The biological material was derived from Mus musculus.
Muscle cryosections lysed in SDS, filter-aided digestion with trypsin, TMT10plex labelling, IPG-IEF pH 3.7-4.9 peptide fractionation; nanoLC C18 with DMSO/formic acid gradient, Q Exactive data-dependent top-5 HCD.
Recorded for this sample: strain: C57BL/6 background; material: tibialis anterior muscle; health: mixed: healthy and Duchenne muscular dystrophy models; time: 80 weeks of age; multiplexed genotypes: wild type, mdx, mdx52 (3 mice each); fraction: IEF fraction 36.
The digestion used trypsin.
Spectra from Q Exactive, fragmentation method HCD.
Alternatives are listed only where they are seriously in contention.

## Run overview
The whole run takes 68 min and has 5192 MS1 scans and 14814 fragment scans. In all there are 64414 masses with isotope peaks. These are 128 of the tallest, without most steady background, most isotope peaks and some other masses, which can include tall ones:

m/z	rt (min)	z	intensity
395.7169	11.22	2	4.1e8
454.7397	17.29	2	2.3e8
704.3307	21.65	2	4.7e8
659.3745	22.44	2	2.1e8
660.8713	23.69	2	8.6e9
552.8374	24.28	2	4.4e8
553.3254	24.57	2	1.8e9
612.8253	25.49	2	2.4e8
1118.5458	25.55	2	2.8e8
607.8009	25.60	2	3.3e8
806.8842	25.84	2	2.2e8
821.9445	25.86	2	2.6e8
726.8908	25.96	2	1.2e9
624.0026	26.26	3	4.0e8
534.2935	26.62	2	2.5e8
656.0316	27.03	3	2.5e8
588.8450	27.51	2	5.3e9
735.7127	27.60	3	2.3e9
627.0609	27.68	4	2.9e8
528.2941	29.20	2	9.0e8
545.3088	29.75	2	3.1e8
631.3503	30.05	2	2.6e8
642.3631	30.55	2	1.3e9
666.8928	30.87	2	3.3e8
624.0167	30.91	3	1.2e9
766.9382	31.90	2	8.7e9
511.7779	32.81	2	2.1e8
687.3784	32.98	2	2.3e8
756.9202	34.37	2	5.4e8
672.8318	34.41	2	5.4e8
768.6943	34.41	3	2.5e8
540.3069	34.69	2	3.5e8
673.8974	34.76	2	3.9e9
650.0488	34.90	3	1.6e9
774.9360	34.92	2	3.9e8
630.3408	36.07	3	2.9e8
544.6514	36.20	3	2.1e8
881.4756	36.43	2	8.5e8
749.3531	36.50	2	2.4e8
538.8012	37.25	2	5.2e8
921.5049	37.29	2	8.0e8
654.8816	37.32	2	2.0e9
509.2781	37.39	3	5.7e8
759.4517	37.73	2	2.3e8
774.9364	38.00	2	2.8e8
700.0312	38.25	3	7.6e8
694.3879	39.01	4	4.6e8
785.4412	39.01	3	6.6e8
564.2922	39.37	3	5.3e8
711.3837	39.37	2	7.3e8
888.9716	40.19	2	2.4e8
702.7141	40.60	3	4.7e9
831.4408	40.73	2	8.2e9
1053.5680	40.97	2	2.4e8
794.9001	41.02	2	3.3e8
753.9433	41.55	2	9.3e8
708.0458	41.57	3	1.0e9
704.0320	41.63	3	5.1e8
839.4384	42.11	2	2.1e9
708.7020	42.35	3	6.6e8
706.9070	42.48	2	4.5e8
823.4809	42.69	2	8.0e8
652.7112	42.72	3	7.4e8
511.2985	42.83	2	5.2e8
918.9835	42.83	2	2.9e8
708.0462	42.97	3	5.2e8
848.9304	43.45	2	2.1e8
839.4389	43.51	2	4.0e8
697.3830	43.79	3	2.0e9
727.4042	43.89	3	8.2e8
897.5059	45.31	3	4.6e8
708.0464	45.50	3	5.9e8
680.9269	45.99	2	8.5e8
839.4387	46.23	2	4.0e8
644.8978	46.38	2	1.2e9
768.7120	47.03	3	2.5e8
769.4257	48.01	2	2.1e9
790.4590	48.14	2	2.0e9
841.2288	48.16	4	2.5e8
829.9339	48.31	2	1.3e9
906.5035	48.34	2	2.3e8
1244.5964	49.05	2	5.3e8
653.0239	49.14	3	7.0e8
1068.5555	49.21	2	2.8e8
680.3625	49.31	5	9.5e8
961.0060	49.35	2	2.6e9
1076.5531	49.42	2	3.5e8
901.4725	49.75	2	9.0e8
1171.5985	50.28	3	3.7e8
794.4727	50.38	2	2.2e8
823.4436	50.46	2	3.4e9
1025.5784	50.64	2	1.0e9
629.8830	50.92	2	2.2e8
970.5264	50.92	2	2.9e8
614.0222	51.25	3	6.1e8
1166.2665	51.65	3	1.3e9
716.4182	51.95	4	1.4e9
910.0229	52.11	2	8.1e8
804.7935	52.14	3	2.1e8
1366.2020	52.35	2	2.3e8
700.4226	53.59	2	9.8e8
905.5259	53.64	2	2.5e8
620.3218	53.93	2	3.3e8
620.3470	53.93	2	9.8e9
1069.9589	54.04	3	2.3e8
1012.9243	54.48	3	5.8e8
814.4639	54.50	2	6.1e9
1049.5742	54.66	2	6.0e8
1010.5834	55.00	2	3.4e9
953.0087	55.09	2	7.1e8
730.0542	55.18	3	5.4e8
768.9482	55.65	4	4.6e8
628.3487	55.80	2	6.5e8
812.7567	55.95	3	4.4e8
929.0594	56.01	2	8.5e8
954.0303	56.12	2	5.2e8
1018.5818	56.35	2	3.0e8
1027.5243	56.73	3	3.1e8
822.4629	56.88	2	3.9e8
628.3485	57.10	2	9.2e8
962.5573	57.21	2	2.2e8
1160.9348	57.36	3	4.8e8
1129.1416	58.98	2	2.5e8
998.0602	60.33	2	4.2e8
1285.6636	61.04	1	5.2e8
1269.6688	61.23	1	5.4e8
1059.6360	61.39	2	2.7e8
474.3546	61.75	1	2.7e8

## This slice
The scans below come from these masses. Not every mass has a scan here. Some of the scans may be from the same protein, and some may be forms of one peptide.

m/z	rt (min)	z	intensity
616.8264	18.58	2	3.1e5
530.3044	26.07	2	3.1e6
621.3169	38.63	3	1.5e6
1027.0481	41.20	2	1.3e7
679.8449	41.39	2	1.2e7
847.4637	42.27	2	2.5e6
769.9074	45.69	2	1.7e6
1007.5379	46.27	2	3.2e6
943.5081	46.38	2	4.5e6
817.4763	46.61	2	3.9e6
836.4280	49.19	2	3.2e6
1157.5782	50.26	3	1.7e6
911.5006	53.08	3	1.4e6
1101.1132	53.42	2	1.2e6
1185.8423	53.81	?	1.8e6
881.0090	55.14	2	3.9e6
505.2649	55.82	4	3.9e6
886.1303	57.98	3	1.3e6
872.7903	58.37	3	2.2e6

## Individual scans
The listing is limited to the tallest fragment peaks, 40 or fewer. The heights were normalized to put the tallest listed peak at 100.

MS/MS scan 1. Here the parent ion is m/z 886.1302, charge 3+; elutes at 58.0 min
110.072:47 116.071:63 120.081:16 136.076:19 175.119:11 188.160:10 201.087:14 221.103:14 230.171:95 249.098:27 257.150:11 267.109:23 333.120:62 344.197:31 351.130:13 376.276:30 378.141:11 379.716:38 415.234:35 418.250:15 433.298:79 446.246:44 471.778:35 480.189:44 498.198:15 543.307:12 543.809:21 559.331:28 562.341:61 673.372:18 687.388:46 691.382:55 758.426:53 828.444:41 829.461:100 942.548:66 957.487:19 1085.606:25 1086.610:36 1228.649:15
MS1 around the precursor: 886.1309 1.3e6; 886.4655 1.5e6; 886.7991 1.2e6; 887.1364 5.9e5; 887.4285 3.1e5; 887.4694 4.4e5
Assignments:
mz,ion
829.461,b6
230.171,whole tag
433.298,y2
942.548,b7
562.341,y3
691.382,y4
758.426,b5
110.072,immonium H
687.388,b4
446.246,b2
828.444,y5
376.276,y1
559.331,b3
249.098,int. EH-H2O
1085.606,b8
267.109,int. EH
957.487,y6
673.372,y4-H2O
418.250,a2
201.087,int. AE
257.150,int. LE[Methyl]
Assignment: [TMT6plex]-SELQAALE[Methyl]E[Methyl]AEASLEHEEGK[TMT6plex]
Conf.: 45%
Could also be: [TMT6plex]-SELQAALE[Methyl]EAE[Methyl]ASLEHEEGK[TMT6plex] 45%
The peaks do not settle the modification site.

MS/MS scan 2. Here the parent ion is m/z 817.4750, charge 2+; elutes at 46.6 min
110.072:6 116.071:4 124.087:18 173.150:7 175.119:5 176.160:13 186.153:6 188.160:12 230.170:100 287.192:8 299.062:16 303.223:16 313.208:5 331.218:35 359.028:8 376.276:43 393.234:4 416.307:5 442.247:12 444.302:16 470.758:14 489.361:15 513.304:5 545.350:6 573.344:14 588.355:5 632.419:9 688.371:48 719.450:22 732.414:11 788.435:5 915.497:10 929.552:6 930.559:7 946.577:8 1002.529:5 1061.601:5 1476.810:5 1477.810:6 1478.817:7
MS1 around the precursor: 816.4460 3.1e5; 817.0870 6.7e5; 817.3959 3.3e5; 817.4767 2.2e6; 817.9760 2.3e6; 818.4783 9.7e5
Assignments:
mz,ion
230.170,whole tag
688.371,b4
376.276,y1
331.218,b1
719.450,y4
303.223,a1
444.302,b2
489.361,y2
573.344,b3
915.497,b6
632.419,y3
946.577,y6
930.559,y6-NH3 isotope
929.552,y6-NH3
545.350,a3
416.307,a2
1002.529,b7
1061.601,y7
Assignment: [TMT6plex]-TLEDQVSE[Methyl]LK[TMT6plex]
Conf.: 90%

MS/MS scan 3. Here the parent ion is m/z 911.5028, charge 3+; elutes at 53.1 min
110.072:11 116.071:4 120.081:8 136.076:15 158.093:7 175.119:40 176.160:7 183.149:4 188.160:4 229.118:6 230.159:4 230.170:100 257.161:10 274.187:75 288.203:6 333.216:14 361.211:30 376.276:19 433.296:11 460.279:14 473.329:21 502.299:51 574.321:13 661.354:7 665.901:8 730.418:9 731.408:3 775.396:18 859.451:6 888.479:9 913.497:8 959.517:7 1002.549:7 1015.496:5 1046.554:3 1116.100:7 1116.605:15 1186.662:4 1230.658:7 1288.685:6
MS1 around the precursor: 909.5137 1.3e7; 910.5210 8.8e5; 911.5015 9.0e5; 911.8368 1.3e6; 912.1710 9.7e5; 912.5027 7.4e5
Assignments:
mz,ion
230.170,whole tag
274.187,y2
502.299,y4
175.119,y1
361.211,b1
775.396,b5
1116.605,b16++ isotope
333.216,a1
460.279,b2
574.321,b3
257.161,y2-NH3
888.479,b6
730.418,y6
959.517,b7
661.354,b4
1116.100,b16++
158.093,y1-NH3
229.118,int. VE
859.451,y7
1046.554,b8
Assignment: [TMT6plex]-MVNSNLASVEELK[TMT6plex]EIDVEVR
Conf.: 99%

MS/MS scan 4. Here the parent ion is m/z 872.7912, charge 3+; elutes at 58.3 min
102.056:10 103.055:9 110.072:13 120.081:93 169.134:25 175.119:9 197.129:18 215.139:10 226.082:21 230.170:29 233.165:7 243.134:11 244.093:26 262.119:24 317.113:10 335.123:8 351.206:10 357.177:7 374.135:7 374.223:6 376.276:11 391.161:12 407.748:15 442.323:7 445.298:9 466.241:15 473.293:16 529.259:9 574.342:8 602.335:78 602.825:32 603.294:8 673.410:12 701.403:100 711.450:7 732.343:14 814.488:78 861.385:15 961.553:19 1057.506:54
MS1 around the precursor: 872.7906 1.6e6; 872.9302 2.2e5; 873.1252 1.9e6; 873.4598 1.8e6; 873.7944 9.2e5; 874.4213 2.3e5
Assignments:
mz,ion
701.403,b5
120.081,immonium F
602.335,b4
814.488,b6
1057.506,y9
230.170,whole tag
244.093,int. NE
169.134,int. PV-CO
262.119,int. FN
226.082,int. NE-H2O
961.553,b7
197.129,int. PV
473.293,b3
861.385,y7
466.241,y4
732.343,y6
110.072,immonium H
391.161,int. FNE
673.410,a5
243.134,int. EL
102.056,immonium E
215.139,int. EL-CO
175.119,y1
445.298,a3
529.259,y9++
603.294,y5
574.342,a4
357.177,int. NEL
374.223,b2
Assignment: [TMT6plex]-SGVEVLFNELEIPVEEHSFGR
Conf.: 99%

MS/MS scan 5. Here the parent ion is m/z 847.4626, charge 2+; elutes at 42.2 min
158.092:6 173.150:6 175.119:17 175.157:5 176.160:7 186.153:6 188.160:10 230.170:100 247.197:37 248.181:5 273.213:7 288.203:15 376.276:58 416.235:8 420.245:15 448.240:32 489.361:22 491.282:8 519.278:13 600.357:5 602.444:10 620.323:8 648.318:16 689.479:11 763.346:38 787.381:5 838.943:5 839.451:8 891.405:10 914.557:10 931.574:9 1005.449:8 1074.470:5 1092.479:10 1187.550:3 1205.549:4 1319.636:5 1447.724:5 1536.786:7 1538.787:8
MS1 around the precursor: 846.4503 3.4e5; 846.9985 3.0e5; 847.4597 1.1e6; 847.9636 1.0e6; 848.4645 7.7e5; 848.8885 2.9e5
Assignments:
mz,ion
230.170,whole tag
376.276,y1
763.346,b4
448.240,b1
489.361,y2
648.318,b3
420.245,a1
519.278,b2
689.479,y4
1092.479,b7
891.405,b5
602.444,y3
914.557,y6-NH3
931.574,y6
1005.449,b6
620.323,a3
839.451,precursor-NH3++ isotope
491.282,a2
838.943,precursor-NH3++
1074.470,b7-H2O
1187.550,b8-H2O
Assignment: [TMT6plex]-W[Dioxidation]AEDQNSLLK[TMT6plex]
Conf.: 90%

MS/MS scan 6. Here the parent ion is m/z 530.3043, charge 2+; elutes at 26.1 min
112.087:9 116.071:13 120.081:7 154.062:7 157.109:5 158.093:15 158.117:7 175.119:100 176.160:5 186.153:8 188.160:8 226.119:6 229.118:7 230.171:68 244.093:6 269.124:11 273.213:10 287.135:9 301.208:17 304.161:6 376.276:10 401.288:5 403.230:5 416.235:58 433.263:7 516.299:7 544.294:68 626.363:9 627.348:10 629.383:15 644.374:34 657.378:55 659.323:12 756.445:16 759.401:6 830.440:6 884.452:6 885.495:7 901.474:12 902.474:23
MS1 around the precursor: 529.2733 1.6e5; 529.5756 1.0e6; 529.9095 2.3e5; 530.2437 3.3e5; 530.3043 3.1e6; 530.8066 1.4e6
Assignments:
mz,ion
175.119,y1
230.171,whole tag
544.294,b3
416.235,b2
657.378,b4
644.374,y5
301.208,b1
756.445,b5
629.383,a4
158.093,y1-NH3
627.348,y5-NH3
273.213,a1
626.363,y5-H2O
112.087,immonium R-NH3
287.135,y2-NH3
516.299,a3
229.118,int. VE
885.495,b6
244.093,int. DQ
304.161,y2
759.401,y6
157.109,y1-H2O
403.230,y3
Assignment: [TMT6plex]-ADQLVER
Conf.: 99%

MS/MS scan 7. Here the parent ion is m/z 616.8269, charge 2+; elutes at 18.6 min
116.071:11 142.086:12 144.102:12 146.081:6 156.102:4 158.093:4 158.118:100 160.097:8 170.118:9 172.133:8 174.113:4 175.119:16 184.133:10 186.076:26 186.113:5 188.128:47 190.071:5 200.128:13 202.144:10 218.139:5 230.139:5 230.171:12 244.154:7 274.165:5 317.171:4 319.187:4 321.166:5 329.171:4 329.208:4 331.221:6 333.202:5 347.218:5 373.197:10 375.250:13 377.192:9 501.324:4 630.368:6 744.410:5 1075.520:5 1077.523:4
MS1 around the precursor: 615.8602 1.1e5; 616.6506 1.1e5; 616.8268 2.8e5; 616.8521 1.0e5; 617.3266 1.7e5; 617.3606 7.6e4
Assignments:
mz,ion
175.119,y1
230.171,whole tag
630.368,b4
331.221,b1
744.410,b5
158.093,y1-NH3
501.324,b3
Assignment: [TMT6plex]-TGLENAQDR
Conf.: 90%

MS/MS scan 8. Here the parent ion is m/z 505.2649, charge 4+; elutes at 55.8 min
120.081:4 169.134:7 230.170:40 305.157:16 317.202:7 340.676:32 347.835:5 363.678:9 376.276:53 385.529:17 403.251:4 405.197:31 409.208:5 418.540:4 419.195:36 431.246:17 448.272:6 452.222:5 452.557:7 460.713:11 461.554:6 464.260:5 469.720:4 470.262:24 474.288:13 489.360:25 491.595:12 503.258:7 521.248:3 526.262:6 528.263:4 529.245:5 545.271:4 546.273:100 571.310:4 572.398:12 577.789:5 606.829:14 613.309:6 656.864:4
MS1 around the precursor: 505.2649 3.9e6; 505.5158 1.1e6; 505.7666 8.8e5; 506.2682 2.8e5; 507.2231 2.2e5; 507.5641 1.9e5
Assignments:
mz,ion
546.273,b3
376.276,y1
230.170,whole tag
489.360,y2
431.246,b2
572.398,y3-CH4SO
317.202,b1
529.245,b3-NH3
120.081,immonium F
403.251,a2
528.263,b3-H2O
Assignment: [TMT6plex]-SNDPVAFALAEM[Oxidation]LK[TMT6plex], carrying a calcium ion in place of two protons (+37.947 Da) at an undetermined site
Conf.: 35%

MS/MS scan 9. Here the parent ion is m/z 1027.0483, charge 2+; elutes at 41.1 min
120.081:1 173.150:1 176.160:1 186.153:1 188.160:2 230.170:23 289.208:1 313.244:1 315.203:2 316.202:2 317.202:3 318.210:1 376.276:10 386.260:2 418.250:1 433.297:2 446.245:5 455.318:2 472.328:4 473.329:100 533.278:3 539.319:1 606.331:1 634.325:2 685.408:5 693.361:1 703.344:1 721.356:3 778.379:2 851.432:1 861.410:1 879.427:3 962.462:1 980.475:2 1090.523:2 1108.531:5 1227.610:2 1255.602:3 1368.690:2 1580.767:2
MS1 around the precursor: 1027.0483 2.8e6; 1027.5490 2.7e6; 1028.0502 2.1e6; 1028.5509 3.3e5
Assignments:
mz,ion
473.329,y2
230.170,whole tag
376.276,y1
446.245,b2
1108.531,b9
685.408,y4
317.202,b1
1255.602,b10
879.427,b7
533.278,b3
721.356,b5
778.379,b6
1368.690,b11
455.318,y2-H2O
1580.767,b13
634.325,b4
1227.610,a10
1090.523,b9-H2O
980.475,b8
606.331,a4
962.462,b8-H2O
120.081,immonium F
851.432,a7
418.250,a2
693.361,a5
703.344,b5-H2O
861.410,b7-H2O
289.208,a1
Assignment: [TMT6plex]-SESTSGTTQFIPDPK[TMT6plex]
Conf.: 99%

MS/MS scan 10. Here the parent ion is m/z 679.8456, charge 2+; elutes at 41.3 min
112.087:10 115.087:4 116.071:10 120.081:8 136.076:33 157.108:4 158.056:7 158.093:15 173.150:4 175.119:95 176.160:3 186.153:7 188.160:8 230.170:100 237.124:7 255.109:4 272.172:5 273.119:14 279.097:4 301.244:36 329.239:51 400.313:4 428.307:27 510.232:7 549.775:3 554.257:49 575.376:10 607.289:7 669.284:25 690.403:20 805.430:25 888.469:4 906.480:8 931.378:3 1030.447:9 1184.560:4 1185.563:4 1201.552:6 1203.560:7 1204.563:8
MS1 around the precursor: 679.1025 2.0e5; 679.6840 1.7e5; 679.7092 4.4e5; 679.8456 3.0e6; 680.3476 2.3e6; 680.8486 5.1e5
Assignments:
mz,ion
230.170,whole tag
175.119,y1
329.239,b1
554.257,y4
301.244,a1
136.076,immonium Y
428.307,b2
805.430,b5
669.284,y5
690.403,b4
158.093,y1-NH3
273.119,y2-NH3
575.376,b3
112.087,immonium R-NH3
1030.447,y8
120.081,immonium F
906.480,b6
888.469,b6-H2O
1185.563,b8 isotope
400.313,a2
1184.560,b8
279.097,int. YD
157.108,y1-H2O
931.378,y7
Assignment: [TMT6plex]-VVFDDTYDR
Conf.: 99%

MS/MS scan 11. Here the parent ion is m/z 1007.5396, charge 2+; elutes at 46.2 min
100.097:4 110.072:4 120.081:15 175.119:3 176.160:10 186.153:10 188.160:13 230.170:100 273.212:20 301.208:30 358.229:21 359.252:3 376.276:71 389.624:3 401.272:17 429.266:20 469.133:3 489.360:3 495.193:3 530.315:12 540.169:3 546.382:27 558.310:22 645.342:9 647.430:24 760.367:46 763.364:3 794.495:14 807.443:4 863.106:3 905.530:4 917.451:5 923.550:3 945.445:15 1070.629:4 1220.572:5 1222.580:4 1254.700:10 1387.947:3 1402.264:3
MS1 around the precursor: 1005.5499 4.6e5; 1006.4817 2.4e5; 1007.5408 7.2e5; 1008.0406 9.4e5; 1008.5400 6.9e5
Assignments:
mz,ion
230.170,whole tag
376.276,y1
760.367,b6
301.208,b1
546.382,y3
647.430,y4
558.310,b4
358.229,b2
429.266,b3
273.212,a1
401.272,a3
120.081,immonium F
945.445,b8
794.495,y5
530.315,a4
1254.700,y9
645.342,b5
917.451,a8
1220.572,b10
905.530,y6-NH3
489.360,y2
359.252,y1-NH3
Assignment: [TMT6plex]-AGAESDGQFQFTGIK[TMT6plex]
Conf.: 99%

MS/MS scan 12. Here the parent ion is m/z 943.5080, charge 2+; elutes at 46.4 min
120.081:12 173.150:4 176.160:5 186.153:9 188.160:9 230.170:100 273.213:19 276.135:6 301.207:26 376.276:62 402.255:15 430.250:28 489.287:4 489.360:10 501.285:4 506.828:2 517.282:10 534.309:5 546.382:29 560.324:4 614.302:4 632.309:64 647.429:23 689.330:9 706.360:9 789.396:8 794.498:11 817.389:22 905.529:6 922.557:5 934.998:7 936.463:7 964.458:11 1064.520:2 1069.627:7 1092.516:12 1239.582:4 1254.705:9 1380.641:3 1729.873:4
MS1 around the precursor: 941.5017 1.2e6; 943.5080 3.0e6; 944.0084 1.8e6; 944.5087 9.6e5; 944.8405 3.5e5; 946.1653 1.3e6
Against scan 11, the neutral mass is about 128.06 Da lighter. Shared peaks include scan 11's b1, y1, y2, y3, y4, y5 and y9. Moved by the same mass: that scan's b4 to 430.250 (b2 here), b5 to 517.282 (b3 here), b6 to 632.309 (b4 here), b8 to 817.389 (b6 here), b10 to 1092.516 (b8 here).
Assignments:
mz,ion
230.170,whole tag
632.309,b4
376.276,y1
546.382,y3
430.250,b2
301.207,b1
647.429,y4
817.389,b6
273.213,a1
402.255,a2
120.081,immonium F
1092.516,b8
964.458,b7
794.498,y5
517.282,b3
489.360,y2
1254.705,y9
689.330,b5
789.396,a6
1069.627,y7
934.998,precursor-NH3++
936.463,a7
905.529,y6-NH3
276.135,int. QF
922.557,y6
614.302,b4-H2O
1239.582,b9
489.287,a3
1064.520,a8
Assignment: [TMT6plex]-AESDGQFQFTGIK[TMT6plex]
Conf.: 99%

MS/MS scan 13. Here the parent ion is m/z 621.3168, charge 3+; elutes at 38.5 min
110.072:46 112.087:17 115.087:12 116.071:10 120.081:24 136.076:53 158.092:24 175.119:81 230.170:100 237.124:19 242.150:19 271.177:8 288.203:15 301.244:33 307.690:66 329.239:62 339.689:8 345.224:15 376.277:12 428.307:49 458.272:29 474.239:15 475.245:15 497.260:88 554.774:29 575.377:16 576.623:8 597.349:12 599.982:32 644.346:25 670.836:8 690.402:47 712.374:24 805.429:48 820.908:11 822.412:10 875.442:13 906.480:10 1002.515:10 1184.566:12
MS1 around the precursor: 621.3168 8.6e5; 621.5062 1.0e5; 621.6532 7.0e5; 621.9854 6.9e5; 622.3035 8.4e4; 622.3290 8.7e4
Compared with scan 10, this peptide measures about 503.25 Da heavier. Recurring here: scan 10's b1, b2, b3, b4, b5, b6, b8 and y1.
Assignments:
mz,ion
230.170,whole tag
175.119,y1
307.690,y5-CH4SO++
329.239,b1
136.076,immonium Y
428.307,b2
805.429,b5
690.402,b4
301.244,a1
599.982,precursor-CH4SO+++
458.272,y4-CH4SO
120.081,immonium F
158.092,y1-NH3
112.087,immonium R-NH3
575.377,b3
288.203,y2
1184.566,b8
906.480,b6
339.689,y5++
271.177,y2-NH3
670.836,b9++
Assignment: [TMT6plex]-VVFDDTYDRSM[Oxidation]LR
Conf.: 99%

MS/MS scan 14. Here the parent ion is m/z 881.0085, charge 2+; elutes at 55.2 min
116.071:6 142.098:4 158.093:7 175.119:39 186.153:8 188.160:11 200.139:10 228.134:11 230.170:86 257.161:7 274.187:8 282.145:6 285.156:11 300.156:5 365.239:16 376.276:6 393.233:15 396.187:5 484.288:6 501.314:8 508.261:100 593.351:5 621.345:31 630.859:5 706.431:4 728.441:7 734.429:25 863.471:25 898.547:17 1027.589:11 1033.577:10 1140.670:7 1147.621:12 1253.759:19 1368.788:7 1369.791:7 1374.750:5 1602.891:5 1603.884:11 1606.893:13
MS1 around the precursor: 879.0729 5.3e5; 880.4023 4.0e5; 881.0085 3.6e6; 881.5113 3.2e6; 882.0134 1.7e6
Assignments:
mz,ion
508.261,b2
230.170,whole tag
175.119,y1
621.345,b3
863.471,b5
734.429,b4
1253.759,y10
898.547,y7
365.239,a1
393.233,b1
1147.621,b7
228.134,int. NI
285.156,int. K[Acetyl]N
1027.589,y8
200.139,int. NI-CO
1033.577,b6
501.314,y4
274.187,y2
158.093,y1-NH3
1369.791,y11 isotope
728.441,y6
257.161,y2-NH3
1140.670,y9
1368.788,y11
282.145,int. EK[Acetyl]-H2O
484.288,y4-NH3
630.859,b8++
593.351,a3
300.156,int. EK[Acetyl]
1374.750,b9
706.431,a4
Assignment: [TMT6plex]-YDLLEK[Acetyl]NINIVR
Conf.: 90%

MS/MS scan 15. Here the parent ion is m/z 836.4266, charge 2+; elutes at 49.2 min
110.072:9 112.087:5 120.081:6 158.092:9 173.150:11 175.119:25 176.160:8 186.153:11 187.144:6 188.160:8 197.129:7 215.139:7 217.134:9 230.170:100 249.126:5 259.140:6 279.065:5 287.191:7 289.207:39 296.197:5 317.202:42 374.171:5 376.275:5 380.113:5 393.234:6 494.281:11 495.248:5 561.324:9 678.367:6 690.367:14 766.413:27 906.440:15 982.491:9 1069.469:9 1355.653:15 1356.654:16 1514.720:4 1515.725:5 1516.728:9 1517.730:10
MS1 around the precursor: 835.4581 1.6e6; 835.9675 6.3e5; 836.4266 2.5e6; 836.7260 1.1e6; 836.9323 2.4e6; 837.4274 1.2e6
Assignments:
mz,ion
230.170,whole tag
317.202,b1
289.207,a1
766.413,y6
175.119,y1
1356.654,y11 isotope
906.440,b6
1355.653,y11
690.367,b4
158.092,y1-NH3
982.491,y8
561.324,b3
1069.469,b7
215.139,int. LT
197.129,int. LT-H2O
259.140,y2-NH3
120.081,immonium F
187.144,int. LT-CO
374.171,int. PFE
380.113,int. TDM[Dioxidation]
112.087,immonium R-NH3
279.065,int. DM[Dioxidation]
Assignment: [TMT6plex]-SPFETDM[Dioxidation]LTLTR
Conf.: 90%

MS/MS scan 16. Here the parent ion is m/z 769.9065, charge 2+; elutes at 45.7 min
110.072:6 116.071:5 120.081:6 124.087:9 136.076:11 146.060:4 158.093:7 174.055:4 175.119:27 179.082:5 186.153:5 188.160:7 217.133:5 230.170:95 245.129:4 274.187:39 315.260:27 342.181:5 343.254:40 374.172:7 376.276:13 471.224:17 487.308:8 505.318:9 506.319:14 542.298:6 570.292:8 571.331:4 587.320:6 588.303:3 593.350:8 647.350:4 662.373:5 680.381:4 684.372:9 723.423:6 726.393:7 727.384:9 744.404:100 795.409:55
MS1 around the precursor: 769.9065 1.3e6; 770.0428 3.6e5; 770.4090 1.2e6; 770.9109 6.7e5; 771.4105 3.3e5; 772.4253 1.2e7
Assignments:
mz,ion
744.404,y6
230.170,whole tag
795.409,b5
343.254,b1
274.187,y2
175.119,y1
315.260,a1
471.224,int. PPFE
506.319,b2
136.076,immonium Y
727.384,y6-NH3
570.292,int. PPFEV
593.350,b3
726.393,y6-H2O
158.093,y1-NH3
374.172,int. PFE
120.081,immonium F
662.373,b4-H2O
217.133,int. PF-CO
342.181,int. PPF
680.381,b4
245.129,int. PF
647.350,y5
Assignment: [TMT6plex]-IYSSDPPFEVR
Conf.: 99%

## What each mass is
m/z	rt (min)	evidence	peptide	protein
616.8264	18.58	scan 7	[TMT6plex]-TGLENAQDR	Ranbp2
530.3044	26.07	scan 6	[TMT6plex]-ADQLVER	Dst
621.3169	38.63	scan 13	[TMT6plex]-VVFDDTYDRSM[Oxidation]LR	Ca3
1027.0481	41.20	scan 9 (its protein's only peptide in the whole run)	[TMT6plex]-SESTSGTTQFIPDPK[TMT6plex]	Apool (rests on one peptide)
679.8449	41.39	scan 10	[TMT6plex]-VVFDDTYDR	Ca3
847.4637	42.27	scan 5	[TMT6plex]-W[Dioxidation]AEDQNSLLK[TMT6plex]	Ranbp2
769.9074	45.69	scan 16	[TMT6plex]-IYSSDPPFEVR	Pdha1
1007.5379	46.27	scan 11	[TMT6plex]-AGAESDGQFQFTGIK[TMT6plex]	Atp5mk
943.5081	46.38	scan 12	[TMT6plex]-AESDGQFQFTGIK[TMT6plex]	Atp5mk
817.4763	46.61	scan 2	[TMT6plex]-TLEDQVSE[Methyl]LK[TMT6plex]	Myh1 (or a close relative)
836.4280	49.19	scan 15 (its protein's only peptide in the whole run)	[TMT6plex]-SPFETDM[Dioxidation]LTLTR	Fbp2 (rests on one peptide)
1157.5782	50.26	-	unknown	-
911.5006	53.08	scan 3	[TMT6plex]-MVNSNLASVEELK[TMT6plex]EIDVEVR	Pdha1
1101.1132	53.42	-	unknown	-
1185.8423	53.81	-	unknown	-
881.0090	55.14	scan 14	[TMT6plex]-YDLLEK[Acetyl]NINIVR	Aco2
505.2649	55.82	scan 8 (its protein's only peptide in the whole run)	[TMT6plex]-SNDPVAFALAEM[Oxidation]LK[TMT6plex] plus a calcium ion in place of two protons (+37.947 Da), site not determined (only a guess)	Tmod1, if the peptide is right (rests on one peptide)
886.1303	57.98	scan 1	[TMT6plex]-SELQAALE[Methyl]E[Methyl]AEASLEHEEGK[TMT6plex] (site uncertain)	Myh1
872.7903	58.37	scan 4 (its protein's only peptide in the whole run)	[TMT6plex]-SGVEVLFNELEIPVEEHSFGR	Myo1b (rests on one peptide)

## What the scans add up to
- Scans 1 and 2: 2 peptides of Myosin-1 (Myh1, Q5SX40). These scans cover residues 1258-1267 and 1545-1564 of its 1942 residues. 1 of the peptides could also come from a close relative.
- Scans 3 and 16: 2 peptides of Pyruvate dehydrogenase E1 component subunit alpha, somatic form, mitochondrial (Pdha1, P35486). These scans cover residues 324-343 and 368-378 of its 390 residues.
- Scans 5 and 7: 2 peptides of E3 SUMO-protein ligase RanBP2 (Ranbp2, Q9ERU9). These scans cover residues 803-812 and 1394-1402 of its 3053 residues.
- Scans 10 and 13: 2 peptides of Carbonic anhydrase 3 (Ca3, P16015). These scans cover residues 68-80 of its 260 residues.
- Scans 11 and 12: 2 peptides of ATP synthase F(0) complex subunit k, mitochondrial (Atp5mk, Q78IK2). These scans cover residues 2-16 of its 58 residues.